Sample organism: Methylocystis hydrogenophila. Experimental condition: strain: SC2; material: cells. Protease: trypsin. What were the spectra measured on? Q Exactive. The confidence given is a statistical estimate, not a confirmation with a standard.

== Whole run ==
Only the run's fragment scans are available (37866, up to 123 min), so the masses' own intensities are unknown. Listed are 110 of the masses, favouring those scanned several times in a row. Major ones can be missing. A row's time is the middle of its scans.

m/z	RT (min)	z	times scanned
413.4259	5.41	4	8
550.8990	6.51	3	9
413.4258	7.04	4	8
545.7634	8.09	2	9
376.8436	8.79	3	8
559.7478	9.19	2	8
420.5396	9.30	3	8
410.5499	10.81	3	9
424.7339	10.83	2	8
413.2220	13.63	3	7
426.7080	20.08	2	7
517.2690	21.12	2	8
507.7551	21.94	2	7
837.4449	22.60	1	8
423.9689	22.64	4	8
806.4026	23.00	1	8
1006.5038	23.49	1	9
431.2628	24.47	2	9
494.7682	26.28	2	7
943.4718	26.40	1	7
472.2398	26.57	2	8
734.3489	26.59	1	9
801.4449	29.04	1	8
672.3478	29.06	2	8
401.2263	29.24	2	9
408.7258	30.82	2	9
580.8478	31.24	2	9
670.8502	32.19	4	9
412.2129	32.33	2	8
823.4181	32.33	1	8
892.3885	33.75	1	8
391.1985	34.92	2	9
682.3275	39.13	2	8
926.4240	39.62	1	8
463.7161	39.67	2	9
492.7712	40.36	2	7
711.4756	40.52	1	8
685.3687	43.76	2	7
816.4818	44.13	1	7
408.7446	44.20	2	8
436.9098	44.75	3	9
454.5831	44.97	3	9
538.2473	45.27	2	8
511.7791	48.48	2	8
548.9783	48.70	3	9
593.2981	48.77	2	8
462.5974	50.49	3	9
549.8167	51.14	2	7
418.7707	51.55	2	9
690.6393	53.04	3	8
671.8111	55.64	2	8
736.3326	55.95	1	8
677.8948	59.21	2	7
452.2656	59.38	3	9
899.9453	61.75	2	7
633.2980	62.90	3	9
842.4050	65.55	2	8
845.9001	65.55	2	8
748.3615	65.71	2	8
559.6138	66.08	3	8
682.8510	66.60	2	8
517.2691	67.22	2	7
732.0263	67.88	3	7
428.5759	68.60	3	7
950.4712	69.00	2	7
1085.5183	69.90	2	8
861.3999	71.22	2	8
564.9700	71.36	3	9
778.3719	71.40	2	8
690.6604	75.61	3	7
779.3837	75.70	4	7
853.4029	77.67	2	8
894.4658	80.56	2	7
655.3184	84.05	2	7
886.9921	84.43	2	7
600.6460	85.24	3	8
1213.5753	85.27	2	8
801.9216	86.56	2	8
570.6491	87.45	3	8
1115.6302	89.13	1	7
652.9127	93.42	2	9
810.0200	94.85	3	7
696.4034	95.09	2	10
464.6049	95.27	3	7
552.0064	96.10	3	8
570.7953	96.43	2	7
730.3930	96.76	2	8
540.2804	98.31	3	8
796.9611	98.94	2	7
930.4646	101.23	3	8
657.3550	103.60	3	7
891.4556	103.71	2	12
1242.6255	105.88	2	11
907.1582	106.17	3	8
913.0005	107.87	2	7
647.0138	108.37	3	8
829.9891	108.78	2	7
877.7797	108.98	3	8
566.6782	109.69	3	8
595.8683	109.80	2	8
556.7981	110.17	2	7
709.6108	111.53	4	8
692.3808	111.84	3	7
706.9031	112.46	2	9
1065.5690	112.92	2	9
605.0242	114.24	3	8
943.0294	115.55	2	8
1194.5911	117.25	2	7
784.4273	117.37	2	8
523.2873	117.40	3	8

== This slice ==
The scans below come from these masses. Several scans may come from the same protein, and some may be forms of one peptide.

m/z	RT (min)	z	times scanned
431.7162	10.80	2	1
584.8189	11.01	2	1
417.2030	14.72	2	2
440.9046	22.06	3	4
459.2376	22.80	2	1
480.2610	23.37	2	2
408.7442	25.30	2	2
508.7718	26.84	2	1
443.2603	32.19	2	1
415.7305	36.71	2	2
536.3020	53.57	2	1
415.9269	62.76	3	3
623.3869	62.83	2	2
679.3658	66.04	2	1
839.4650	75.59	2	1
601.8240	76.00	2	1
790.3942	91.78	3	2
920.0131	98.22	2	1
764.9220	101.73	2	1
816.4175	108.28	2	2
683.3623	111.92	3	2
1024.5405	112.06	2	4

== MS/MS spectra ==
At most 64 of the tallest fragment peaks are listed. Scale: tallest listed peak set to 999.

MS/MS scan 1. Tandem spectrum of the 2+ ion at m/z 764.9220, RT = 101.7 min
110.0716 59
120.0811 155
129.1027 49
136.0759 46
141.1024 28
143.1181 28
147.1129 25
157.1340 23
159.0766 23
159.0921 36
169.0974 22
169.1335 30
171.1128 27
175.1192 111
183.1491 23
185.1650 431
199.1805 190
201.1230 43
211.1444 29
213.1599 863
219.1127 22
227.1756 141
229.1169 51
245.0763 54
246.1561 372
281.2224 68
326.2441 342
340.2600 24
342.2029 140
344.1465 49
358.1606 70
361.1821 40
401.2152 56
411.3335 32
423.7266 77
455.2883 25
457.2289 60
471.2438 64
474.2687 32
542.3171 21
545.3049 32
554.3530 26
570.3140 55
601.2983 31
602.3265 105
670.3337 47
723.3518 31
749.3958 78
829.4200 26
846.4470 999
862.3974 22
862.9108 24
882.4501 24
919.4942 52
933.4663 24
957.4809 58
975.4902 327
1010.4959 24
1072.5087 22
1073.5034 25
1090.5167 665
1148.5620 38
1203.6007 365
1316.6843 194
Candidate sequences:
1. VLLLDEPFGALDAR (0.99)
Source protein: Sulfate/thiosulfate import ATP-binding protein CysA (cysA, A0A9W6LR57, Methylocystis echinoides)
What each peak is:
110.0716 59 ?
120.0811 155 imm F
129.1027 49 ?
136.0759 46 ?
141.1024 28 ?
143.1181 28 ?
147.1129 25 ?
157.1340 23 ?
159.0766 23 ?
159.0921 36 ?
169.0974 22 ?
169.1335 30 ?
171.1128 27 ?
175.1192 111 y1
183.1491 23 ?
185.1650 431 a2
199.1805 190 LL-CO internal
201.1230 43 LD-CO internal
211.1444 29 ?
213.1599 863 b2
219.1127 22 ?
227.1756 141 LL internal
229.1169 51 LD internal
245.0763 54 DE internal
246.1561 372 y2
281.2224 68 ?
326.2441 342 b3
340.2600 24 LLL internal
342.2029 140 LLD internal
344.1465 49 ?
358.1606 70 LDE internal
361.1821 40 y3
401.2152 56 ?
411.3335 32 ?
423.7266 77 y8++
455.2883 25 LLLD internal
457.2289 60 ?
471.2438 64 LLDE internal
474.2687 32 y4
542.3171 21 ?
545.3049 32 y5
554.3530 26 b5
570.3140 55 ?
601.2983 31 PFGALD internal
602.3265 105 y6
670.3337 47 ?
723.3518 31 ?
749.3958 78 y7
829.4200 26 y8-NH3
846.4470 999 y8
862.3974 22 ?
862.9108 24 ?
882.4501 24 ?
919.4942 52 ?
933.4663 24 ?
957.4809 58 y9-H2O
975.4902 327 y9
1010.4959 24 ?
1072.5087 22 y10-H2O
1073.5034 25 y10-H2O isotope
1090.5167 665 y10
1148.5620 38 ?
1203.6007 365 y11
1316.6843 194 y12

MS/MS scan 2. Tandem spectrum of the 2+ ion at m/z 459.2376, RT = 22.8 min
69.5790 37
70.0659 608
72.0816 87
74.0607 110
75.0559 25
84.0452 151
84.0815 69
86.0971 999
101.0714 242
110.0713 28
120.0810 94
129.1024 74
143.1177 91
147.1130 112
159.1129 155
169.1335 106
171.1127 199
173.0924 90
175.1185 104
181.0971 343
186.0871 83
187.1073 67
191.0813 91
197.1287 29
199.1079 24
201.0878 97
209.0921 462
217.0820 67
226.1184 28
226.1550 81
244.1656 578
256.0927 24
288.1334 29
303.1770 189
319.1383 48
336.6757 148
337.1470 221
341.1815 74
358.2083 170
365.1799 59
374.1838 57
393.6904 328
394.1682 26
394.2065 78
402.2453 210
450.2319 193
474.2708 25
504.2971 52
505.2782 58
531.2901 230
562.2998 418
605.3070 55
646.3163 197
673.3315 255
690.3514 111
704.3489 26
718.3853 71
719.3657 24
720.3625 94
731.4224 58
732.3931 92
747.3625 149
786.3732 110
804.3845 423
Candidate sequences:
1. LGTDEVGAR (0.99)
Source protein: a variant or close relative of Translation initiation factor IF-2 (infB, A0ABX6EI45, Methylocystis rosea)
What each peak is:
69.5790 37 ?
70.0659 608 ?
72.0816 87 imm V
74.0607 110 imm T
75.0559 25 ?
84.0452 151 imm E-H2O
84.0815 69 ?
86.0971 999 imm L/I
101.0714 242 ?
110.0713 28 ?
120.0810 94 ?
129.1024 74 ?
143.1177 91 a2
147.1130 112 ?
159.1129 155 ?
169.1335 106 ?
171.1127 199 b2
173.0924 90 ?
175.1185 104 y1
181.0971 343 ?
186.0871 83 ?
187.1073 67 ?
191.0813 91 ?
197.1287 29 ?
199.1079 24 ?
201.0878 97 ?
209.0921 462 ?
217.0820 67 TD internal
226.1184 28 ?
226.1550 81 ?
244.1656 578 a3
256.0927 24 ?
288.1334 29 ?
303.1770 189 y3
319.1383 48 ?
336.6757 148 ?
337.1470 221 ?
341.1815 74 ?
358.2083 170 ?
365.1799 59 y7-H2O++
374.1838 57 y7++
393.6904 328 y8-H2O++
394.1682 26 ?
394.2065 78 ?
402.2453 210 y4
450.2319 193 prec-H2O++
474.2708 25 ?
504.2971 52 ?
505.2782 58 ?
531.2901 230 y5
562.2998 418 ?
605.3070 55 ?
646.3163 197 y6
673.3315 255 ?
690.3514 111 ?
704.3489 26 ?
718.3853 71 ?
719.3657 24 ?
720.3625 94 ?
731.4224 58 ?
732.3931 92 ?
747.3625 149 y7
786.3732 110 y8-H2O
804.3845 423 y8

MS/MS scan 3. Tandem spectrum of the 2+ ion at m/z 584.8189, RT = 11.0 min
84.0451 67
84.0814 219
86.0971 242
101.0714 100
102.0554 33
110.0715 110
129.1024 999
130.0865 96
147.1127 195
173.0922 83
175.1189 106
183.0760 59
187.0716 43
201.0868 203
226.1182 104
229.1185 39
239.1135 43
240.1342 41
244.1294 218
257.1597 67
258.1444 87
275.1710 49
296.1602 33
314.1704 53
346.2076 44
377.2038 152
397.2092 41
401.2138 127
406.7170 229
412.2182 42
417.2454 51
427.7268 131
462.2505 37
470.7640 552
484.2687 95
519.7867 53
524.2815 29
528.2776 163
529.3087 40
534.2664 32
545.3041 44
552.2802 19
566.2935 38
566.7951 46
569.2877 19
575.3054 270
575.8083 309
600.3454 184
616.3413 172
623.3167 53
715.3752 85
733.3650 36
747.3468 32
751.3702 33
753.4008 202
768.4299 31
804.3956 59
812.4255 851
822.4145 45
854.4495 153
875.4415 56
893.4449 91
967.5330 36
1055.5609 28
Candidate sequences:
1. IDKPDAKPER (0.99)
Source protein: Translation initiation factor IF-2 (infB, A0ABX6EI45, Methylocystis rosea)
What each peak is:
84.0451 67 imm E-H2O
84.0814 219 imm K-NH3
86.0971 242 imm L/I
101.0714 100 ?
102.0554 33 imm E
110.0715 110 ?
129.1024 999 ?
130.0865 96 ?
147.1127 195 ?
173.0922 83 ?
175.1189 106 y1
183.0760 59 ?
187.0716 43 ?
201.0868 203 ?
226.1182 104 ?
229.1185 39 b2
239.1135 43 ?
240.1342 41 ?
244.1294 218 ?
257.1597 67 ?
258.1444 87 ?
275.1710 49 ?
296.1602 33 ?
314.1704 53 ?
346.2076 44 ?
377.2038 152 ?
397.2092 41 ?
401.2138 127 y3
406.7170 229 y7++
412.2182 42 KPDA internal
417.2454 51 ?
427.7268 131 ?
462.2505 37 y8-NH3++
470.7640 552 y8++
484.2687 95 ?
519.7867 53 ?
524.2815 29 ?
528.2776 163 y9++
529.3087 40 y4
534.2664 32 ?
545.3041 44 ?
552.2802 19 ?
566.2935 38 ?
566.7951 46 ?
569.2877 19 b5
575.3054 270 ?
575.8083 309 prec-H2O++
600.3454 184 y5
616.3413 172 ?
623.3167 53 ?
715.3752 85 y6
733.3650 36 ?
747.3468 32 ?
751.3702 33 ?
753.4008 202 ?
768.4299 31 b7
804.3956 59 ?
812.4255 851 y7
822.4145 45 ?
854.4495 153 ?
875.4415 56 ?
893.4449 91 ?
967.5330 36 ?
1055.5609 28 ?

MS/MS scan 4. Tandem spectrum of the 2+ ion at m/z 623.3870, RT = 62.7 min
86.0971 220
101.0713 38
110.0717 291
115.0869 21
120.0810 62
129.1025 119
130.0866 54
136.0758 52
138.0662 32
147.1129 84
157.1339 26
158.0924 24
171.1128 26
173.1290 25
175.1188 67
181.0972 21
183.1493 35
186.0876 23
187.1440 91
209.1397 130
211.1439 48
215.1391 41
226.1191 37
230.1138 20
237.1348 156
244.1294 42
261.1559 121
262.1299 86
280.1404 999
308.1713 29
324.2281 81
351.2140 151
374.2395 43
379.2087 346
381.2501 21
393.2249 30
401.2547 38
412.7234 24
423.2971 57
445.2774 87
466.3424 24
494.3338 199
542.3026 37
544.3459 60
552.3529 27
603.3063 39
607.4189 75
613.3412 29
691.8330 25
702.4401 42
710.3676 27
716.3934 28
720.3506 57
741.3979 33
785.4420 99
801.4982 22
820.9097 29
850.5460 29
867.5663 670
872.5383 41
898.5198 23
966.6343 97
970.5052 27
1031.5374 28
Candidate sequences:
1. AAHVPLIVAINK (0.99)
Source protein: Translation initiation factor IF-2 (infB, A0ABX6EI45, Methylocystis rosea)
What each peak is:
86.0971 220 imm L/I
101.0713 38 ?
110.0717 291 imm H
115.0869 21 a2
120.0810 62 ?
129.1025 119 y1-H2O
130.0866 54 y1-NH3
136.0758 52 ?
138.0662 32 ?
147.1129 84 y1
157.1339 26 ?
158.0924 24 ?
171.1128 26 VA internal
173.1290 25 ?
175.1188 67 ?
181.0972 21 ?
183.1493 35 PL-CO internal
186.0876 23 ?
187.1440 91 ?
209.1397 130 HV-CO internal
211.1439 48 PL internal
215.1391 41 ?
226.1191 37 ?
230.1138 20 ?
237.1348 156 HV internal
244.1294 42 y2-NH3
261.1559 121 y2
262.1299 86 b3-H2O
280.1404 999 b3
308.1713 29 AHV internal
324.2281 81 PLI internal
351.2140 151 a4
374.2395 43 y3
379.2087 346 b4
381.2501 21 ?
393.2249 30 ?
401.2547 38 b8++
412.7234 24 ?
423.2971 57 VPLI internal
445.2774 87 y4
466.3424 24 ?
494.3338 199 PLIVA internal
542.3026 37 ?
544.3459 60 y5
552.3529 27 y10++
603.3063 39 ?
607.4189 75 PLIVAI internal
613.3412 29 ?
691.8330 25 ?
702.4401 42 ?
710.3676 27 ?
716.3934 28 ?
720.3506 57 ?
741.3979 33 ?
785.4420 99 ?
801.4982 22 b8
820.9097 29 ?
850.5460 29 y8-NH3
867.5663 670 y8
872.5383 41 b9
898.5198 23 ?
966.6343 97 y9
970.5052 27 ?
1031.5374 28 ?

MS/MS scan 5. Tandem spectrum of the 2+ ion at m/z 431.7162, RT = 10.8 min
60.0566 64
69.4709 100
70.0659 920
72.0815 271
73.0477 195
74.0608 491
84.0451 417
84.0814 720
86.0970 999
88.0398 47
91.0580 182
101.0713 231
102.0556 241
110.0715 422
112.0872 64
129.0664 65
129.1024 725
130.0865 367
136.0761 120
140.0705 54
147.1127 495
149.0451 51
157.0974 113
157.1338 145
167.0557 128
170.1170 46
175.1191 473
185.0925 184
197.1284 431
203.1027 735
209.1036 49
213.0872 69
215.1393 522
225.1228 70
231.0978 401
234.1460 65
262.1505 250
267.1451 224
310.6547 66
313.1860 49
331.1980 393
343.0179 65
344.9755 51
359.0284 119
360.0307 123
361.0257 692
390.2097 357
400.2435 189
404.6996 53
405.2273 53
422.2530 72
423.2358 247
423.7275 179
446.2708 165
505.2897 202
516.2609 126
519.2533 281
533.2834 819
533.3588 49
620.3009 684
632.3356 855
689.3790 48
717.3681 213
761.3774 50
Candidate sequences:
1. TEGETAVR (0.65)
2. ELTEQSR (0.10)
3. another sequence or form (0.25)
Different peptides fit this precursor.
Source protein: Translation initiation factor IF-2 (infB, A0ABX6EI45, Methylocystis rosea), if the peptide is right
What each peak is under the best match:
60.0566 64 ?
69.4709 100 ?
70.0659 920 ?
72.0815 271 imm V
73.0477 195 ?
74.0608 491 a1
84.0451 417 imm E-H2O
84.0814 720 ?
86.0970 999 ?
88.0398 47 ?
91.0580 182 ?
101.0713 231 ?
102.0556 241 imm E
110.0715 422 ?
112.0872 64 imm R-NH3
129.0664 65 ?
129.1024 725 ?
130.0865 367 ?
136.0761 120 ?
140.0705 54 ?
147.1127 495 ?
149.0451 51 ?
157.0974 113 ?
157.1338 145 ?
167.0557 128 ?
170.1170 46 ?
175.1191 473 y1
185.0925 184 ?
197.1284 431 ?
203.1027 735 a2
209.1036 49 ?
213.0872 69 b2-H2O
215.1393 522 ?
225.1228 70 ?
231.0978 401 b2
234.1460 65 ?
262.1505 250 ?
267.1451 224 ?
310.6547 66 ?
313.1860 49 ?
331.1980 393 ?
343.0179 65 ?
344.9755 51 ?
359.0284 119 ?
360.0307 123 ?
361.0257 692 ?
390.2097 357 ?
400.2435 189 ?
404.6996 53 ?
405.2273 53 ?
422.2530 72 ?
423.2358 247 ?
423.7275 179 ?
446.2708 165 y4
505.2897 202 ?
516.2609 126 ?
519.2533 281 ?
533.2834 819 ?
533.3588 49 ?
620.3009 684 ?
632.3356 855 y6
689.3790 48 ?
717.3681 213 ?
761.3774 50 y7

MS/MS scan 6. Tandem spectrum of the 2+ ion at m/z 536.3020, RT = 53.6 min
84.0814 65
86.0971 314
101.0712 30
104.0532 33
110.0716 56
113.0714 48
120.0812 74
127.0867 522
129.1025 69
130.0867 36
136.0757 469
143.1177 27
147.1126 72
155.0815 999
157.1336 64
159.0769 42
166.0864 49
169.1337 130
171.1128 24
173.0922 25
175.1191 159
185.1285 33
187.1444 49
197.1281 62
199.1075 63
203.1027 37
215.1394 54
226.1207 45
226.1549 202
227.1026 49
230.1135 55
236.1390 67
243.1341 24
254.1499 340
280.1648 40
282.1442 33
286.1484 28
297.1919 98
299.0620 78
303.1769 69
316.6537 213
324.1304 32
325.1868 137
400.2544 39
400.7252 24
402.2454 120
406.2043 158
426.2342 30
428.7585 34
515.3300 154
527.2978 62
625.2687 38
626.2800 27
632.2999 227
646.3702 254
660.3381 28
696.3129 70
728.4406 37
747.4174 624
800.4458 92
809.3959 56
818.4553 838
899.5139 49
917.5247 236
Candidate sequences:
1. GPVATMLVQR (0.99)
Source protein: Translation initiation factor IF-2 (infB, A0ABX6EI45, Methylocystis rosea)
What each peak is:
84.0814 65 ?
86.0971 314 imm L/I
101.0712 30 imm Q
104.0532 33 imm M
110.0716 56 ?
113.0714 48 ?
120.0812 74 ?
127.0867 522 a2
129.1025 69 ?
130.0867 36 ?
136.0757 469 ?
143.1177 27 VA-CO internal
147.1126 72 ?
155.0815 999 b2
157.1336 64 ?
159.0769 42 ?
166.0864 49 ?
169.1337 130 PV-CO internal
171.1128 24 VA internal
173.0922 25 AT internal
175.1191 159 y1
185.1285 33 ?
187.1444 49 ?
197.1281 62 PV internal
199.1075 63 ?
203.1027 37 ?
215.1394 54 ?
226.1207 45 ?
226.1549 202 a3
227.1026 49 ?
230.1135 55 ?
236.1390 67 b3-H2O
243.1341 24 ?
254.1499 340 b3
280.1648 40 ?
282.1442 33 ?
286.1484 28 y2-NH3
297.1919 98 a4
299.0620 78 ?
303.1769 69 y2
316.6537 213 ?
324.1304 32 ?
325.1868 137 b4
400.2544 39 ?
400.7252 24 y7-H2O++
402.2454 120 y3
406.2043 158 ?
426.2342 30 b5
428.7585 34 ?
515.3300 154 y4
527.2978 62 prec-H2O++
625.2687 38 ?
626.2800 27 ?
632.2999 227 ?
646.3702 254 y5
660.3381 28 ?
696.3129 70 ?
728.4406 37 ?
747.4174 624 y6
800.4458 92 y7-H2O
809.3959 56 ?
818.4553 838 y7
899.5139 49 y8-H2O
917.5247 236 y8

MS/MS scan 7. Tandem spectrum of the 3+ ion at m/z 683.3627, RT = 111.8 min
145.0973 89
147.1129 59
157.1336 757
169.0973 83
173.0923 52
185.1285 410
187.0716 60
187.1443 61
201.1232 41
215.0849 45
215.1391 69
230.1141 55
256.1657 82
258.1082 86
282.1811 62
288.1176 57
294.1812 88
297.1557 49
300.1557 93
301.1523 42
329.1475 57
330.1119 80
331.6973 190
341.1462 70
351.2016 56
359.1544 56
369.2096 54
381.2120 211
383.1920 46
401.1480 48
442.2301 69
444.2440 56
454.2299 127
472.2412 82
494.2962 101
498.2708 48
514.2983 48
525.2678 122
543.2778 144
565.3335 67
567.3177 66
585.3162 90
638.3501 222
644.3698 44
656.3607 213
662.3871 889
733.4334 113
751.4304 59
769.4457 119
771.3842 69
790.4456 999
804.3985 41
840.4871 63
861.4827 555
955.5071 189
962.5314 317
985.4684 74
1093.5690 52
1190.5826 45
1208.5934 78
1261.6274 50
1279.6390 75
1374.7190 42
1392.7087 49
Candidate sequences:
1. AIAGETILADMTAGAPALSFK (0.99)
Source protein: Phosphatidylserine decarboxylase proenzyme (psd, A0ABX6EMZ2, Methylocystis rosea)
What each peak is:
145.0973 89 TA-CO internal
147.1129 59 y1
157.1336 757 a2
169.0973 83 AP internal
173.0923 52 TA internal
185.1285 410 b2
187.0716 60 GE internal
187.1443 61 TI-CO internal
201.1232 41 LS internal
215.0849 45 ?
215.1391 69 TI internal
230.1141 55 TAG internal
256.1657 82 b3
258.1082 86 AGE internal
282.1811 62 PAL internal
288.1176 57 GET internal
294.1812 88 y2
297.1557 49 AGAP internal
300.1557 93 LAD internal
301.1523 42 TAGA internal
329.1475 57 ?
330.1119 80 ?
331.6973 190 y6++
341.1462 70 ?
351.2016 56 ?
359.1544 56 AGET internal
369.2096 54 ?
381.2120 211 y3
383.1920 46 ?
401.1480 48 ?
442.2301 69 b5
444.2440 56 ?
454.2299 127 ?
472.2412 82 ?
494.2962 101 y4
498.2708 48 ?
514.2983 48 ?
525.2678 122 b6-H2O
543.2778 144 b6
565.3335 67 y5
567.3177 66 ?
585.3162 90 ?
638.3501 222 b7-H2O
644.3698 44 ?
656.3607 213 b7
662.3871 889 y6
733.4334 113 ?
751.4304 59 b8-H2O
769.4457 119 b8
771.3842 69 ?
790.4456 999 y8
804.3985 41 ?
840.4871 63 b9
861.4827 555 y9
955.5071 189 b10
962.5314 317 y10
985.4684 74 ?
1093.5690 52 y11
1190.5826 45 y12-H2O
1208.5934 78 y12
1261.6274 50 y13-H2O
1279.6390 75 y13
1374.7190 42 y14-H2O
1392.7087 49 y14

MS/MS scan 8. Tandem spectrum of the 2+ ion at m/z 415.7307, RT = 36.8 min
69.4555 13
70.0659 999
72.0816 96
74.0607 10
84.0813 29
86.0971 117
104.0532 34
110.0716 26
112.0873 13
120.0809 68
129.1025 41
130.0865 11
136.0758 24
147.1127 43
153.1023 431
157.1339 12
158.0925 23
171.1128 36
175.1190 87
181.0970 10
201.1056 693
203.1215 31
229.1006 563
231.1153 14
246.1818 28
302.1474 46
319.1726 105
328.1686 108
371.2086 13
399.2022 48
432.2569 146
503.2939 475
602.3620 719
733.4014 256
Candidate sequences:
1. PMVAIGSR (0.99)
Source protein: Phosphatidylserine decarboxylase proenzyme (psd, A0ABX6EMZ2, Methylocystis rosea)
What each peak is:
69.4555 13 ?
70.0659 999 imm P
72.0816 96 imm V
74.0607 10 ?
84.0813 29 ?
86.0971 117 imm L/I
104.0532 34 imm M
110.0716 26 ?
112.0873 13 imm R-NH3
120.0809 68 ?
129.1025 41 ?
130.0865 11 ?
136.0758 24 ?
147.1127 43 ?
153.1023 431 ?
157.1339 12 ?
158.0925 23 y1-NH3
171.1128 36 VA internal
175.1190 87 y1
181.0970 10 ?
201.1056 693 a2
203.1215 31 MV-CO internal
229.1006 563 b2
231.1153 14 MV internal
246.1818 28 ?
302.1474 46 y3-NH3
319.1726 105 y3
328.1686 108 b3
371.2086 13 a4
399.2022 48 b4
432.2569 146 y4
503.2939 475 y5
602.3620 719 y6
733.4014 256 y7

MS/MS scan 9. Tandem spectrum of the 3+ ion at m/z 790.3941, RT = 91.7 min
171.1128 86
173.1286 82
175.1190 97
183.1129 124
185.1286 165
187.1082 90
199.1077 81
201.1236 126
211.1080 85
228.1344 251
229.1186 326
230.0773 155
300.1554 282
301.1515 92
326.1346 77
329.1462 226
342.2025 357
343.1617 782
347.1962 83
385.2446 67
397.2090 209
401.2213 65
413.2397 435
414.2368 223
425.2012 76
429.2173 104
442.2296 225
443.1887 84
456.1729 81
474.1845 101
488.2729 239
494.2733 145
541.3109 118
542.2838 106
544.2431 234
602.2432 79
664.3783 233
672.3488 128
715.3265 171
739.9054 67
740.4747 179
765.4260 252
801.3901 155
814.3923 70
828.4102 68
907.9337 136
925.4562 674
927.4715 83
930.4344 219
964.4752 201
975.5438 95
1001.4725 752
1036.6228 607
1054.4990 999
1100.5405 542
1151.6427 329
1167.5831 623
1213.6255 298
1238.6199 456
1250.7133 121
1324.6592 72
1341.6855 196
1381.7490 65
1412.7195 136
Candidate sequences: unidentified

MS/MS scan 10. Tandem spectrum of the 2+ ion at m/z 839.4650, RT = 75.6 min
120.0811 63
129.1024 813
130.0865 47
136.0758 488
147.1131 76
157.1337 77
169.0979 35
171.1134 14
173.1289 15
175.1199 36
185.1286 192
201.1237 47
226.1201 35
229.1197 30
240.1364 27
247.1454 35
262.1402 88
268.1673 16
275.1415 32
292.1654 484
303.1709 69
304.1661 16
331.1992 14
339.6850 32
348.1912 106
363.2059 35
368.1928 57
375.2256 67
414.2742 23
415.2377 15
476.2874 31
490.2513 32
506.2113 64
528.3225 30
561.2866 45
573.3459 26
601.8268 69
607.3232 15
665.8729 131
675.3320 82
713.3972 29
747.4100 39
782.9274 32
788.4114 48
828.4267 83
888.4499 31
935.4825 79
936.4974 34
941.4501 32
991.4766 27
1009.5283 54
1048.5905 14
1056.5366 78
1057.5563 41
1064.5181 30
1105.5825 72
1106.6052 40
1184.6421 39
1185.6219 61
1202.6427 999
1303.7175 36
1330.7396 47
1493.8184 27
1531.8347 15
Candidate sequences:
1. IAYKPGLFLNADLDK (0.99)
Source protein: Phosphatidylserine decarboxylase proenzyme (psd, A0ABX6EMZ2, Methylocystis rosea)
What each peak is:
120.0811 63 imm F
129.1024 813 y1-H2O
130.0865 47 y1-NH3
136.0758 488 imm Y
147.1131 76 y1
157.1337 77 a2
169.0979 35 ?
171.1134 14 GL internal
173.1289 15 ?
175.1199 36 ?
185.1286 192 b2
201.1237 47 DL-CO internal
226.1201 35 ?
229.1197 30 DL internal
240.1364 27 ?
247.1454 35 ?
262.1402 88 y2
268.1673 16 PGL internal
275.1415 32 ?
292.1654 484 YK internal
303.1709 69 ?
304.1661 16 ?
331.1992 14 ?
339.6850 32 ?
348.1912 106 b3
363.2059 35 AYK internal
368.1928 57 ?
375.2256 67 y3
414.2742 23 ?
415.2377 15 PGLF internal
476.2874 31 b4
490.2513 32 y4
506.2113 64 ?
528.3225 30 PGLFL internal
561.2866 45 y5
573.3459 26 b5
601.8268 69 y11++
607.3232 15 ?
665.8729 131 y12++
675.3320 82 y6
713.3972 29 ?
747.4100 39 y13++
782.9274 32 y14++
788.4114 48 y7
828.4267 83 ?
888.4499 31 ?
935.4825 79 y8
936.4974 34 ?
941.4501 32 ?
991.4766 27 ?
1009.5283 54 ?
1048.5905 14 ?
1056.5366 78 ?
1057.5563 41 ?
1064.5181 30 ?
1105.5825 72 y10
1106.6052 40 ?
1184.6421 39 y11-H2O
1185.6219 61 y11-NH3
1202.6427 999 y11
1303.7175 36 b12
1330.7396 47 y12
1493.8184 27 y13
1531.8347 15 b14

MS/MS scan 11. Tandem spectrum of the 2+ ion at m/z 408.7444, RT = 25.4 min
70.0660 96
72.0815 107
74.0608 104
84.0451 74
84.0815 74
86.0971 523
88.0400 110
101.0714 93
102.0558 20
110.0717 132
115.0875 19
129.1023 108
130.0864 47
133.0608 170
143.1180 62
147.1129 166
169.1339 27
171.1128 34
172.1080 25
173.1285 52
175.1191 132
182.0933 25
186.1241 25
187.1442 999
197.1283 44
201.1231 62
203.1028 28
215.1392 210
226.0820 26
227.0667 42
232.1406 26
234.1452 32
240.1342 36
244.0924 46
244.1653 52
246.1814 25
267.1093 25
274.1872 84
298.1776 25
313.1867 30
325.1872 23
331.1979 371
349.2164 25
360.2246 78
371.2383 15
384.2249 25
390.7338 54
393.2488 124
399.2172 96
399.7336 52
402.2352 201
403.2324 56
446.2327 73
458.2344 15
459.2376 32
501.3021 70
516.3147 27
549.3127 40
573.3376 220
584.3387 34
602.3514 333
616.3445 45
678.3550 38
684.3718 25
Candidate sequences:
1. TLTVAPSK (0.99)
Source protein: Translation initiation factor IF-2 (infB, A0ABX6EI45, Methylocystis rosea)
What each peak is:
70.0660 96 imm P
72.0815 107 imm V
74.0608 104 a1
84.0451 74 ?
84.0815 74 imm K-NH3
86.0971 523 imm L/I
88.0400 110 ?
101.0714 93 ?
102.0558 20 ?
110.0717 132 ?
115.0875 19 ?
129.1023 108 y1-H2O
130.0864 47 y1-NH3
133.0608 170 ?
143.1180 62 VA-CO internal
147.1129 166 y1
169.1339 27 ?
171.1128 34 VA internal
172.1080 25 ?
173.1285 52 TV-CO internal
175.1191 132 ?
182.0933 25 ?
186.1241 25 ?
187.1442 999 a2
197.1283 44 b2-H2O
201.1231 62 TV internal
203.1028 28 ?
215.1392 210 b2
226.0820 26 ?
227.0667 42 ?
232.1406 26 ?
234.1452 32 y2
240.1342 36 ?
244.0924 46 ?
244.1653 52 ?
246.1814 25 ?
267.1093 25 ?
274.1872 84 ?
298.1776 25 b3-H2O
313.1867 30 y3-H2O
325.1872 23 ?
331.1979 371 y3
349.2164 25 y7-H2O++
360.2246 78 ?
371.2383 15 ?
384.2249 25 y4-H2O
390.7338 54 ?
393.2488 124 ?
399.2172 96 ?
399.7336 52 ?
402.2352 201 y4
403.2324 56 ?
446.2327 73 ?
458.2344 15 ?
459.2376 32 ?
501.3021 70 y5
516.3147 27 ?
549.3127 40 ?
573.3376 220 ?
584.3387 34 y6-H2O
602.3514 333 y6
616.3445 45 ?
678.3550 38 ?
684.3718 25 ?

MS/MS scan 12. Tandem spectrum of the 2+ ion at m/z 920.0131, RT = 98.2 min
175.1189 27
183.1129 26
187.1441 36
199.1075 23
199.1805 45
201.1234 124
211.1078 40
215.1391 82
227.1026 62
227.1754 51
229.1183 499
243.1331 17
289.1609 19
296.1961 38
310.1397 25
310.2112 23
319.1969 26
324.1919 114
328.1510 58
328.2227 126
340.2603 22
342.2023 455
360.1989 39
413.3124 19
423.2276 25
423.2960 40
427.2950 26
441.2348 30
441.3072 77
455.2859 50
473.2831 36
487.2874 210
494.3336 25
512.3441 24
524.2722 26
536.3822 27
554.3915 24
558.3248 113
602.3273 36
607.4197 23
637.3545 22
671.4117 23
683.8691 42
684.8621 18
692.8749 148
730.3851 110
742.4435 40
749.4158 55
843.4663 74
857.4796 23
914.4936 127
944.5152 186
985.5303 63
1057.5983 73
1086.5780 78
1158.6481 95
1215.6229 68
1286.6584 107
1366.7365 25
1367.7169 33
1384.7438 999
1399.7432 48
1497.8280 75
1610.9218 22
Candidate sequences:
1. EVILPETITIQELANR (0.99)
Source protein: Translation initiation factor IF-2 (infB, A0ABX6EI45, Methylocystis rosea)
What each peak is:
175.1189 27 y1
183.1129 26 ?
187.1441 36 ?
199.1075 23 PE-CO internal
199.1805 45 IL-CO internal
201.1234 124 a2
211.1078 40 b2-H2O
215.1391 82 ?
227.1026 62 PE internal
227.1754 51 IL internal
229.1183 499 b2
243.1331 17 EL internal
289.1609 19 y2
296.1961 38 ?
310.1397 25 PET-H2O internal
310.2112 23 ?
319.1969 26 ?
324.1919 114 b3-H2O
328.1510 58 PET internal
328.2227 126 ?
340.2603 22 ?
342.2023 455 b3
360.1989 39 y3
413.3124 19 ?
423.2276 25 ?
423.2960 40 VILP internal
427.2950 26 ?
441.2348 30 LPET internal
441.3072 77 ?
455.2859 50 b4
473.2831 36 y4
487.2874 210 ?
494.3336 25 ?
512.3441 24 ?
524.2722 26 ?
536.3822 27 ?
554.3915 24 ?
558.3248 113 ?
602.3273 36 y5
607.4197 23 ?
637.3545 22 ?
671.4117 23 ?
683.8691 42 y12-H2O++
684.8621 18 ?
692.8749 148 y12++
730.3851 110 y6
742.4435 40 ?
749.4158 55 y13++
843.4663 74 y7
857.4796 23 ?
914.4936 127 ?
944.5152 186 y8
985.5303 63 ?
1057.5983 73 y9
1086.5780 78 ?
1158.6481 95 y10
1215.6229 68 ?
1286.6584 107 ?
1366.7365 25 b12
1367.7169 33 y12-NH3
1384.7438 999 y12
1399.7432 48 ?
1497.8280 75 y13
1610.9218 22 y14
Probably mixed in: TILLLAETAGDAIAPATAK/2 at m/z 920.52, with 215.1391 b2; 319.1969 y3; 328.2227 b3; 441.3072 b4; 487.2874 y5; 554.3915 b5; 558.3248 y6; 671.4117 y7; 742.4435 y8; 914.4936 y10; 985.5303 y11; 1086.5780 y12; 1215.6229 y13; 1286.6584 y14; 1399.7432 y15

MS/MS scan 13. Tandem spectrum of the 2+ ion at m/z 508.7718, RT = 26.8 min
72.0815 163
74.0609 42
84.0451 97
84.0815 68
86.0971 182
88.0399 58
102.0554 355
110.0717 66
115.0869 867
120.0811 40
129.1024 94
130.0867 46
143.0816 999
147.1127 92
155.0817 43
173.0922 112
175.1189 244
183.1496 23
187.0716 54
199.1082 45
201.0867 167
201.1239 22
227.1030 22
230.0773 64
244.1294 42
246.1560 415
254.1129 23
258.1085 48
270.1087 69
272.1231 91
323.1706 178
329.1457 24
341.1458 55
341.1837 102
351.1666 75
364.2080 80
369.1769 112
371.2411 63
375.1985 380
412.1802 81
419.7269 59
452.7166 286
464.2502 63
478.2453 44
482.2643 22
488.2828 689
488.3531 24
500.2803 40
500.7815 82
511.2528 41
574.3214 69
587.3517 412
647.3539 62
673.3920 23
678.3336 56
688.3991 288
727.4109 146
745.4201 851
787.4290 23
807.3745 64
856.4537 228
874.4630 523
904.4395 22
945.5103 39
Candidate sequences:
1. AAEGTVIEAR (0.99)
Source protein: Translation initiation factor IF-2 (infB, A0ABX6EI45, Methylocystis rosea)
What each peak is:
72.0815 163 imm V
74.0609 42 imm T
84.0451 97 imm E-H2O
84.0815 68 ?
86.0971 182 imm L/I
88.0399 58 ?
102.0554 355 imm E
110.0717 66 ?
115.0869 867 a2
120.0811 40 ?
129.1024 94 ?
130.0867 46 ?
143.0816 999 b2
147.1127 92 ?
155.0817 43 ?
173.0922 112 AE-CO internal
175.1189 244 y1
183.1496 23 ?
187.0716 54 EG internal
199.1082 45 ?
201.0867 167 AE internal
201.1239 22 TV internal
227.1030 22 ?
230.0773 64 ?
244.1294 42 a3
246.1560 415 y2
254.1129 23 b3-H2O
258.1085 48 AEG internal
270.1087 69 ?
272.1231 91 b3
323.1706 178 ?
329.1457 24 b4
341.1458 55 ?
341.1837 102 ?
351.1666 75 ?
364.2080 80 y7-H2O++
369.1769 112 ?
371.2411 63 ?
375.1985 380 y3
412.1802 81 b5-H2O
419.7269 59 ?
452.7166 286 ?
464.2502 63 y9-H2O++
478.2453 44 ?
482.2643 22 ?
488.2828 689 y4
488.3531 24 ?
500.2803 40 ?
500.7815 82 ?
511.2528 41 b6-H2O
574.3214 69 ?
587.3517 412 y5
647.3539 62 ?
673.3920 23 ?
678.3336 56 ?
688.3991 288 y6
727.4109 146 y7-H2O
745.4201 851 y7
787.4290 23 ?
807.3745 64 ?
856.4537 228 y8-H2O
874.4630 523 y8
904.4395 22 ?
945.5103 39 ?

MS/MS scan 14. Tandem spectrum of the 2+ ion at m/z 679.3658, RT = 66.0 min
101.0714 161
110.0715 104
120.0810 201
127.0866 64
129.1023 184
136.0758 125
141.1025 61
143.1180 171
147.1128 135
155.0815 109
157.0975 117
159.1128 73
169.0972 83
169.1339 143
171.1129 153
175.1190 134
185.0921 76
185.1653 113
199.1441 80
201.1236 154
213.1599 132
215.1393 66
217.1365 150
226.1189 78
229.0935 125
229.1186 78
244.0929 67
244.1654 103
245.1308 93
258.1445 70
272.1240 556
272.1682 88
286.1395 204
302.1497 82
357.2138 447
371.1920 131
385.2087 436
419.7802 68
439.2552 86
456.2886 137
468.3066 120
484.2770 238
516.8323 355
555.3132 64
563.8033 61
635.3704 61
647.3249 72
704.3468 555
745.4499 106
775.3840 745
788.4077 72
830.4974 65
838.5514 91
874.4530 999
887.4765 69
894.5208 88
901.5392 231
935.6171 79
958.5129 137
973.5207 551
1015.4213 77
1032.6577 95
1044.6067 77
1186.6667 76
Candidate sequences:
1. VGDIVVAGTQWGR (0.99)
Source protein: Translation initiation factor IF-2 (infB, A0ABX6EI45, Methylocystis rosea)
What each peak is:
101.0714 161 imm Q
110.0715 104 ?
120.0810 201 ?
127.0866 64 ?
129.1023 184 a2
136.0758 125 ?
141.1025 61 ?
143.1180 171 VA-CO internal
147.1128 135 ?
155.0815 109 ?
157.0975 117 b2
159.1128 73 ?
169.0972 83 ?
169.1339 143 ?
171.1129 153 VA internal
175.1190 134 y1
185.0921 76 ?
185.1653 113 IV-CO internal
199.1441 80 VV internal
201.1236 154 DI-CO internal
213.1599 132 IV internal
215.1393 66 ?
217.1365 150 ?
226.1189 78 ?
229.0935 125 ?
229.1186 78 DI internal
244.0929 67 ?
244.1654 103 ?
245.1308 93 ?
258.1445 70 ?
272.1240 556 b3
272.1682 88 ?
286.1395 204 GDI internal
302.1497 82 ?
357.2138 447 a4
371.1920 131 ?
385.2087 436 b4
419.7802 68 ?
439.2552 86 ?
456.2886 137 ?
468.3066 120 ?
484.2770 238 b5
516.8323 355 ?
555.3132 64 ?
563.8033 61 ?
635.3704 61 ?
647.3249 72 y5
704.3468 555 y6
745.4499 106 ?
775.3840 745 y7
788.4077 72 ?
830.4974 65 ?
838.5514 91 ?
874.4530 999 y8
887.4765 69 ?
894.5208 88 ?
901.5392 231 ?
935.6171 79 ?
958.5129 137 ?
973.5207 551 y9
1015.4213 77 ?
1032.6577 95 ?
1044.6067 77 ?
1186.6667 76 ?

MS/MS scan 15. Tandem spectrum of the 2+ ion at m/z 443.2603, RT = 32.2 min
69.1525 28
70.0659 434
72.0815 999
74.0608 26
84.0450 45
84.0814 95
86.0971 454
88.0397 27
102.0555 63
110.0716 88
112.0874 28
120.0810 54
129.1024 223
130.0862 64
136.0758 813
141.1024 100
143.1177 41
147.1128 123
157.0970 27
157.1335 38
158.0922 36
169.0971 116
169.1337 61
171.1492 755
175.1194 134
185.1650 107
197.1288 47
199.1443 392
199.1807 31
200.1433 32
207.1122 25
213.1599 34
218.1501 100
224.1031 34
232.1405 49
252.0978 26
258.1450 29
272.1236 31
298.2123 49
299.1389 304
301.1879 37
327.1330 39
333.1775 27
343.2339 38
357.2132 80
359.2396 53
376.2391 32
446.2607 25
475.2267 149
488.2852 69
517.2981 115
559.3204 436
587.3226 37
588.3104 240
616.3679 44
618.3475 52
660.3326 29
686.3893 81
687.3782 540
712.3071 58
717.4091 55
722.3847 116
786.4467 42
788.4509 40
Candidate sequences:
1. VVVLNEGR (0.99)
Source protein: Sulfate/thiosulfate import ATP-binding protein CysA (cysA, A0A9W6LR57, Methylocystis echinoides)
What each peak is:
69.1525 28 ?
70.0659 434 ?
72.0815 999 imm V
74.0608 26 ?
84.0450 45 imm E-H2O
84.0814 95 ?
86.0971 454 imm L/I
88.0397 27 ?
102.0555 63 imm E
110.0716 88 ?
112.0874 28 imm R-NH3
120.0810 54 ?
129.1024 223 ?
130.0862 64 ?
136.0758 813 ?
141.1024 100 ?
143.1177 41 ?
147.1128 123 ?
157.0970 27 ?
157.1335 38 ?
158.0922 36 y1-NH3
169.0971 116 ?
169.1337 61 ?
171.1492 755 a2
175.1194 134 y1
185.1650 107 VL-CO internal
197.1288 47 ?
199.1443 392 b2
199.1807 31 ?
200.1433 32 ?
207.1122 25 ?
213.1599 34 VL internal
218.1501 100 ?
224.1031 34 ?
232.1405 49 y2
252.0978 26 ?
258.1450 29 ?
272.1236 31 ?
298.2123 49 b3
299.1389 304 ?
301.1879 37 ?
327.1330 39 ?
333.1775 27 ?
343.2339 38 ?
357.2132 80 ?
359.2396 53 ?
376.2391 32 ?
446.2607 25 ?
475.2267 149 y4
488.2852 69 ?
517.2981 115 ?
559.3204 436 ?
587.3226 37 ?
588.3104 240 y5
616.3679 44 ?
618.3475 52 ?
660.3326 29 ?
686.3893 81 ?
687.3782 540 y6
712.3071 58 ?
717.4091 55 ?
722.3847 116 ?
786.4467 42 y7
788.4509 40 ?

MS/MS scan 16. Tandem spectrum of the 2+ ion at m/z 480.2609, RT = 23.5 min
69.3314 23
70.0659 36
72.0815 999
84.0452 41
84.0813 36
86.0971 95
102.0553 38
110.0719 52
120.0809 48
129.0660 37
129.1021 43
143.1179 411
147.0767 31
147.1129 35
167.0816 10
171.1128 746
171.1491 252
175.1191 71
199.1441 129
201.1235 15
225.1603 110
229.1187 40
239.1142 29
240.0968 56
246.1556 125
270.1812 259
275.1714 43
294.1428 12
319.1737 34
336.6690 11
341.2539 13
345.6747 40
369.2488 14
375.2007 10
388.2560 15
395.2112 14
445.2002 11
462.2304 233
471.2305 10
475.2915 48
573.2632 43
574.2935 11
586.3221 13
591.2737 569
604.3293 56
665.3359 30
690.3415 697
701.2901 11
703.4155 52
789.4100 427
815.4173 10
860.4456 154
Candidate sequences:
1. VAVVESEAR (0.99)
Source protein: Translation initiation factor IF-2 (infB, A0ABX6EI45, Methylocystis rosea)
What each peak is:
69.3314 23 ?
70.0659 36 ?
72.0815 999 imm V
84.0452 41 imm E-H2O
84.0813 36 ?
86.0971 95 ?
102.0553 38 imm E
110.0719 52 ?
120.0809 48 ?
129.0660 37 ?
129.1021 43 ?
143.1179 411 a2
147.0767 31 ?
147.1129 35 ?
167.0816 10 ?
171.1128 746 b2
171.1491 252 VV-CO internal
175.1191 71 y1
199.1441 129 VV internal
201.1235 15 VE-CO internal
225.1603 110 ?
229.1187 40 VE internal
239.1142 29 ?
240.0968 56 ?
246.1556 125 y2
270.1812 259 b3
275.1714 43 ?
294.1428 12 ?
319.1737 34 ?
336.6690 11 y6-H2O++
341.2539 13 a4
345.6747 40 y6++
369.2488 14 b4
375.2007 10 y3
388.2560 15 ?
395.2112 14 y7++
445.2002 11 y4-NH3
462.2304 233 y4
471.2305 10 ?
475.2915 48 ?
573.2632 43 y5-H2O
574.2935 11 ?
586.3221 13 ?
591.2737 569 y5
604.3293 56 ?
665.3359 30 ?
690.3415 697 y6
701.2901 11 ?
703.4155 52 ?
789.4100 427 y7
815.4173 10 ?
860.4456 154 y8

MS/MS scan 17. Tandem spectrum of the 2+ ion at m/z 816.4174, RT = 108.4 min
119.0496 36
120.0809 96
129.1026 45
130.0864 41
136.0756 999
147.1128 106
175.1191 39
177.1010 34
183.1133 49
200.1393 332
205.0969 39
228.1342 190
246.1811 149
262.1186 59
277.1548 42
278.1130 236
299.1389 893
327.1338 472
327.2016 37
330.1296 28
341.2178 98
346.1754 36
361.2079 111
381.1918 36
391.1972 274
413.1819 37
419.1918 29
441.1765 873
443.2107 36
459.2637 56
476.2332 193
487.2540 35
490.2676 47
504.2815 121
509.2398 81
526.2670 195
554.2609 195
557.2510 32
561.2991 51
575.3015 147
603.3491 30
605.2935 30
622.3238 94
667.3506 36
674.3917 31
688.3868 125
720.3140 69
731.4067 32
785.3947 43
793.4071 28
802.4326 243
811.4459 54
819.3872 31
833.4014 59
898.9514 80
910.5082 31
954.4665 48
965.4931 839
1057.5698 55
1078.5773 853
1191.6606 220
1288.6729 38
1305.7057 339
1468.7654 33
Candidate sequences:
1. YYNIIYNLVDDVK (0.99)
Source protein: Translation initiation factor IF-2 (infB, A0ABX6EI45, Methylocystis rosea)
What each peak is:
119.0496 36 ?
120.0809 96 ?
129.1026 45 y1-H2O
130.0864 41 y1-NH3
136.0756 999 imm Y
147.1128 106 y1
175.1191 39 ?
177.1010 34 ?
183.1133 49 ?
200.1393 332 NI-CO internal
205.0969 39 ?
228.1342 190 NI internal
246.1811 149 y2
262.1186 59 ?
277.1548 42 IY internal
278.1130 236 YN internal
299.1389 893 a2
327.1338 472 b2
327.2016 37 NLV internal
330.1296 28 VDD internal
341.2178 98 NII internal
346.1754 36 ?
361.2079 111 y3
381.1918 36 ?
391.1972 274 YNI internal
413.1819 37 a3
419.1918 29 ?
441.1765 873 b3
443.2107 36 LVDD internal
459.2637 56 ?
476.2332 193 y4
487.2540 35 ?
490.2676 47 YNLV internal
504.2815 121 YNII internal
509.2398 81 ?
526.2670 195 a4
554.2609 195 b4
557.2510 32 ?
561.2991 51 ?
575.3015 147 y5
603.3491 30 ?
605.2935 30 ?
622.3238 94 ?
667.3506 36 b5
674.3917 31 ?
688.3868 125 y6
720.3140 69 ?
731.4067 32 ?
785.3947 43 ?
793.4071 28 ?
802.4326 243 y7
811.4459 54 ?
819.3872 31 ?
833.4014 59 ?
898.9514 80 ?
910.5082 31 ?
954.4665 48 ?
965.4931 839 y8
1057.5698 55 ?
1078.5773 853 y9
1191.6606 220 y10
1288.6729 38 y11-NH3
1305.7057 339 y11
1468.7654 33 y12

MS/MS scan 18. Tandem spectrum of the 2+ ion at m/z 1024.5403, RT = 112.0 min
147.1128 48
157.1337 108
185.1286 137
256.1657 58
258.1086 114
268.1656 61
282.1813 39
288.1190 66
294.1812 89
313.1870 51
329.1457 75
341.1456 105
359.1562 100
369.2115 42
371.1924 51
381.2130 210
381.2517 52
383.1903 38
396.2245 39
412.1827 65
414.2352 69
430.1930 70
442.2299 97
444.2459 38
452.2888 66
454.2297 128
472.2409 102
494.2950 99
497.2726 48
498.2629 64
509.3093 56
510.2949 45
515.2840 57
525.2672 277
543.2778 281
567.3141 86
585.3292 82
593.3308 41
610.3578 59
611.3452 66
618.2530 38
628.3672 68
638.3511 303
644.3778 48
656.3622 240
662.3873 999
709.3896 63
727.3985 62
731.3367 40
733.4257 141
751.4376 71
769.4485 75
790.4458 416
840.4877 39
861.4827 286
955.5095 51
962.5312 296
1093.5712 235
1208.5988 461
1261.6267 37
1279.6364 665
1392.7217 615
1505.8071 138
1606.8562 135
The same neutral mass as scan 7, at another charge and at about the same time. Shared peaks include scan 7's y6, y8, y9, y10, y11, y12, y13 and y14.
Candidate sequences:
1. AIAGETILADMTAGAPALSFK (0.99)
Source protein: Phosphatidylserine decarboxylase proenzyme (psd, A0ABX6EMZ2, Methylocystis rosea)
What each peak is:
147.1128 48 y1
157.1337 108 a2
185.1286 137 b2
256.1657 58 b3
258.1086 114 AGE internal
268.1656 61 ?
282.1813 39 PAL internal
288.1190 66 GET internal
294.1812 89 y2
313.1870 51 b4
329.1457 75 ?
341.1456 105 ?
359.1562 100 AGET internal
369.2115 42 PALS internal
371.1924 51 IAGE internal
381.2130 210 y3
381.2517 52 ?
383.1903 38 ?
396.2245 39 ?
412.1827 65 ?
414.2352 69 a5
430.1930 70 ?
442.2299 97 b5
444.2459 38 ?
452.2888 66 ?
454.2297 128 ?
472.2409 102 ?
494.2950 99 y4
497.2726 48 ?
498.2629 64 ?
509.3093 56 ?
510.2949 45 ?
515.2840 57 a6
525.2672 277 b6-H2O
543.2778 281 b6
567.3141 86 ?
585.3292 82 ?
593.3308 41 ?
610.3578 59 ?
611.3452 66 ?
618.2530 38 ?
628.3672 68 a7
638.3511 303 b7-H2O
644.3778 48 y6-H2O
656.3622 240 b7
662.3873 999 y6
709.3896 63 ?
727.3985 62 ?
731.3367 40 ?
733.4257 141 y7
751.4376 71 b8-H2O
769.4485 75 b8
790.4458 416 y8
840.4877 39 b9
861.4827 286 y9
955.5095 51 b10
962.5312 296 y10
1093.5712 235 y11
1208.5988 461 y12
1261.6267 37 y13-H2O
1279.6364 665 y13
1392.7217 615 y14
1505.8071 138 y15
1606.8562 135 y16

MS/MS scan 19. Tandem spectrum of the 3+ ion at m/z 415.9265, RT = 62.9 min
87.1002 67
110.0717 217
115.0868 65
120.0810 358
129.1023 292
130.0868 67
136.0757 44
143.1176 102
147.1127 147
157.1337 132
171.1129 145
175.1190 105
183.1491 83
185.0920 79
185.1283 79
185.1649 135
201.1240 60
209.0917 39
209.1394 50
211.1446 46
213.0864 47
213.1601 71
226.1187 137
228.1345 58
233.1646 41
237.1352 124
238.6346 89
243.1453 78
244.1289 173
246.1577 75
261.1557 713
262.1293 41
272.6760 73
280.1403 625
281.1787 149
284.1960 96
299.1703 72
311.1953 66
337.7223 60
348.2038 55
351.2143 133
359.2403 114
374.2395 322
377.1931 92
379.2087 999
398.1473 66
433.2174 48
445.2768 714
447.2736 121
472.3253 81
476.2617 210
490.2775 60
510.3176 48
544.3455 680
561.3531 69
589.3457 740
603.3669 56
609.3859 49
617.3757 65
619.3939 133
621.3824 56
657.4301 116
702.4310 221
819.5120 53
The same neutral mass as scan 4, in a different charge state and at about the same time. The peaks in common include that scan's b3, b4, y1, y2, y3, y4 and y5.
Candidate sequences:
1. AAHVPLIVAINK (0.99)
Source protein: Translation initiation factor IF-2 (infB, A0ABX6EI45, Methylocystis rosea)
What each peak is:
87.1002 67 ?
110.0717 217 imm H
115.0868 65 a2
120.0810 358 ?
129.1023 292 y1-H2O
130.0868 67 y1-NH3
136.0757 44 ?
143.1176 102 VA-CO internal
147.1127 147 y1
157.1337 132 AI-CO internal
171.1129 145 VA internal
175.1190 105 ?
183.1491 83 PL-CO internal
185.0920 79 ?
185.1283 79 AI internal
185.1649 135 IV-CO internal
201.1240 60 ?
209.0917 39 ?
209.1394 50 HV-CO internal
211.1446 46 PL internal
213.0864 47 ?
213.1601 71 IV internal
226.1187 137 ?
228.1345 58 IN internal
233.1646 41 ?
237.1352 124 HV internal
238.6346 89 b5++
243.1453 78 y2-H2O
244.1289 173 y2-NH3
246.1577 75 ?
261.1557 713 y2
262.1293 41 b3-H2O
272.6760 73 y5++
280.1403 625 b3
281.1787 149 ?
284.1960 96 IVA internal
299.1703 72 AIN internal
311.1953 66 ?
337.7223 60 ?
348.2038 55 ?
351.2143 133 a4
359.2403 114 ?
374.2395 322 y3
377.1931 92 ?
379.2087 999 b4
398.1473 66 ?
433.2174 48 ?
445.2768 714 y4
447.2736 121 HVPL internal
472.3253 81 ?
476.2617 210 b5
490.2775 60 ?
510.3176 48 ?
544.3455 680 y5
561.3531 69 a6
589.3457 740 b6
603.3669 56 ?
609.3859 49 ?
617.3757 65 ?
619.3939 133 ?
621.3824 56 ?
657.4301 116 y6
702.4310 221 b7
819.5120 53 ?

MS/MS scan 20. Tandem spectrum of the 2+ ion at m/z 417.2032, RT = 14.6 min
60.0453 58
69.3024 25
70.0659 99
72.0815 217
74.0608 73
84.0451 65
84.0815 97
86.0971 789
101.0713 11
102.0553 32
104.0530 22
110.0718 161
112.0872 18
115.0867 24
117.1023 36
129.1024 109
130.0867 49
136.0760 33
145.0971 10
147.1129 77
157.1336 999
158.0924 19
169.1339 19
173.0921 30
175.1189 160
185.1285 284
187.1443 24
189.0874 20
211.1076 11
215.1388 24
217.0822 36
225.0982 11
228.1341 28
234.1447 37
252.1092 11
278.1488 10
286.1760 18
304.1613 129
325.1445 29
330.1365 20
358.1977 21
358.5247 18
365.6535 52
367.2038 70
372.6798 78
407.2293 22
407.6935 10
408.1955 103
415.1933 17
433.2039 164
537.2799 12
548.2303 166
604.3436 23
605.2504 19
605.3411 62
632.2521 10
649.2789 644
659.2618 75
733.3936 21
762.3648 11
Candidate sequences:
1. ALTDEER (0.99)
Source protein: Translation initiation factor IF-2 (infB, A0ABX6EI45, Methylocystis rosea)
What each peak is:
60.0453 58 ?
69.3024 25 ?
70.0659 99 ?
72.0815 217 ?
74.0608 73 imm T
84.0451 65 imm E-H2O
84.0815 97 ?
86.0971 789 imm L/I
101.0713 11 ?
102.0553 32 imm E
104.0530 22 ?
110.0718 161 ?
112.0872 18 imm R-NH3
115.0867 24 ?
117.1023 36 ?
129.1024 109 ?
130.0867 49 ?
136.0760 33 ?
145.0971 10 ?
147.1129 77 ?
157.1336 999 a2
158.0924 19 y1-NH3
169.1339 19 ?
173.0921 30 ?
175.1189 160 y1
185.1285 284 b2
187.1443 24 LT-CO internal
189.0874 20 TD-CO internal
211.1076 11 ?
215.1388 24 LT internal
217.0822 36 TD internal
225.0982 11 ?
228.1341 28 ?
234.1447 37 ?
252.1092 11 ?
278.1488 10 ?
286.1760 18 b3
304.1613 129 y2
325.1445 29 y5++
330.1365 20 ?
358.1977 21 ?
358.5247 18 ?
365.6535 52 ?
367.2038 70 ?
372.6798 78 y6-H2O++
407.2293 22 ?
407.6935 10 ?
408.1955 103 prec-H2O++
415.1933 17 y3-H2O
433.2039 164 y3
537.2799 12 ?
548.2303 166 y4
604.3436 23 ?
605.2504 19 ?
605.3411 62 ?
632.2521 10 y5-NH3
649.2789 644 y5
659.2618 75 ?
733.3936 21 ?
762.3648 11 y6

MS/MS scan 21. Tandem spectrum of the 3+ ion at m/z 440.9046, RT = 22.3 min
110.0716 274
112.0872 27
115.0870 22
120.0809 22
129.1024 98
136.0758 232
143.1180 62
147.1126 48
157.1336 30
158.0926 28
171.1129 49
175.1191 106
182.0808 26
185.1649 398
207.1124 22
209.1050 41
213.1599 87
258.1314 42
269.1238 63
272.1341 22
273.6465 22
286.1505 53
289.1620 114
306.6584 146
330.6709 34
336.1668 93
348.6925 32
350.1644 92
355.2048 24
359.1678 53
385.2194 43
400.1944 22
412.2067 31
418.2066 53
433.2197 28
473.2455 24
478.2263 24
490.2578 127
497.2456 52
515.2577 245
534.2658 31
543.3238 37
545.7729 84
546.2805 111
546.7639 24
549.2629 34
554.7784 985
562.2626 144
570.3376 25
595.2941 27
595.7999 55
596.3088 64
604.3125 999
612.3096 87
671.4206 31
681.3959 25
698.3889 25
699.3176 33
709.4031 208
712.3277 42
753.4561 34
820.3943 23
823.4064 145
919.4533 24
Candidate sequences: unknown

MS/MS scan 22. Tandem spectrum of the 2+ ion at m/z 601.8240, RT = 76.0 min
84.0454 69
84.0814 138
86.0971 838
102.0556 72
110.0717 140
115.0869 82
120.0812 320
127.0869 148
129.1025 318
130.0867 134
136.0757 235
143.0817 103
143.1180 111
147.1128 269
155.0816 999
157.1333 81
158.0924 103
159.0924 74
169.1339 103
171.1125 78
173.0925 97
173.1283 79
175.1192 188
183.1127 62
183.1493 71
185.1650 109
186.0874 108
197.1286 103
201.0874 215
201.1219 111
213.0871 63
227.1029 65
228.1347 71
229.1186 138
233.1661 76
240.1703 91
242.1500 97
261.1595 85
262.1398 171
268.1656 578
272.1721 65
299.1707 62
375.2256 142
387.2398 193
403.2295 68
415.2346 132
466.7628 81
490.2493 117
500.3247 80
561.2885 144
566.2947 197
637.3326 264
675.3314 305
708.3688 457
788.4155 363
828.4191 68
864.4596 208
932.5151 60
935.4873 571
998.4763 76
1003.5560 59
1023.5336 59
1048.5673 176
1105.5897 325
Compared with scan 10, the neutral mass is about 475.28 Da lighter. Recurring here: that scan's y2, y3, y4, y5, y6, y7, y8 and y10. Shifted by that mass: scan 10's b12 to 828.4191 (b8 here).
Candidate sequences:
1. PGLFLNADLDK (0.99)
Source protein: Phosphatidylserine decarboxylase proenzyme (psd, A0ABX6EMZ2, Methylocystis rosea)
What each peak is:
84.0454 69 ?
84.0814 138 imm K-NH3
86.0971 838 imm L/I
102.0556 72 ?
110.0717 140 ?
115.0869 82 ?
120.0812 320 imm F
127.0869 148 a2
129.1025 318 y1-H2O
130.0867 134 y1-NH3
136.0757 235 ?
143.0817 103 ?
143.1180 111 GL-CO internal
147.1128 269 y1
155.0816 999 b2
157.1333 81 ?
158.0924 103 NA-CO internal
159.0924 74 ?
169.1339 103 ?
171.1125 78 GL internal
173.0925 97 ?
173.1283 79 ?
175.1192 188 ?
183.1127 62 ?
183.1493 71 ?
185.1650 109 ?
186.0874 108 NA internal
197.1286 103 ?
201.0874 215 ?
201.1219 111 DL-CO internal
213.0871 63 ?
227.1029 65 ?
228.1347 71 LN internal
229.1186 138 DL internal
233.1661 76 LF-CO internal
240.1703 91 a3
242.1500 97 ?
261.1595 85 LF internal
262.1398 171 y2
268.1656 578 b3
272.1721 65 ?
299.1707 62 LNA internal
375.2256 142 y3
387.2398 193 a4
403.2295 68 ?
415.2346 132 b4
466.7628 81 ?
490.2493 117 y4
500.3247 80 ?
561.2885 144 y5
566.2947 197 ?
637.3326 264 ?
675.3314 305 y6
708.3688 457 ?
788.4155 363 y7
828.4191 68 b8
864.4596 208 ?
932.5151 60 ?
935.4873 571 y8
998.4763 76 ?
1003.5560 59 ?
1023.5336 59 ?
1048.5673 176 y9
1105.5897 325 y10

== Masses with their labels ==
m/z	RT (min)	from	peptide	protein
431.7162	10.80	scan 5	TEGETAVR (uncertain)	infB, if the peptide is right
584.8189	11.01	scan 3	IDKPDAKPER	infB
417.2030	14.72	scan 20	ALTDEER	infB
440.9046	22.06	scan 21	unassigned	-
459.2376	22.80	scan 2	LGTDEVGAR	a variant or close relative of infB
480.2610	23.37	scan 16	VAVVESEAR	infB
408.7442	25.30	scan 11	TLTVAPSK	infB
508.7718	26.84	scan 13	AAEGTVIEAR	infB
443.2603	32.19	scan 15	VVVLNEGR	cysA
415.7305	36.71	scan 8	PMVAIGSR	psd
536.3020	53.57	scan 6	GPVATMLVQR	infB
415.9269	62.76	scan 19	AAHVPLIVAINK	infB
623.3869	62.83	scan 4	AAHVPLIVAINK	infB
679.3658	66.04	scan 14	VGDIVVAGTQWGR	infB
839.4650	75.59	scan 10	IAYKPGLFLNADLDK	psd
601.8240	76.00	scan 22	PGLFLNADLDK	psd
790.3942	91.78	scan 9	unassigned	-
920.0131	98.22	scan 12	EVILPETITIQELANR	infB
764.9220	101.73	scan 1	VLLLDEPFGALDAR	cysA
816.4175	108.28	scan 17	YYNIIYNLVDDVK	infB
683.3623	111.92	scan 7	AIAGETILADMTAGAPALSFK	psd
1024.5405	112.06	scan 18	AIAGETILADMTAGAPALSFK	psd

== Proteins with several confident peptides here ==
- Scans 1 and 15: 2 peptides of Sulfate/thiosulfate import ATP-binding protein CysA (cysA, A0A9W6LR57, Methylocystis echinoides). These scans cover residues 162-175 and 212-219 of its 362 residues.
- Scans 2, 3, 4, 6, 11, 12, 13, 14, 16, 17, 19 and 20: 11 peptides of Translation initiation factor IF-2 (infB, A0ABX6EI45, Methylocystis rosea) or of its close relatives. Scan 5 may belong here too.
- Scans 7, 8, 10, 18 and 22: 4 peptides of Phosphatidylserine decarboxylase proenzyme (psd, A0ABX6EMZ2, Methylocystis rosea). These scans cover residues 138-152 and 219-247 of its 249 residues.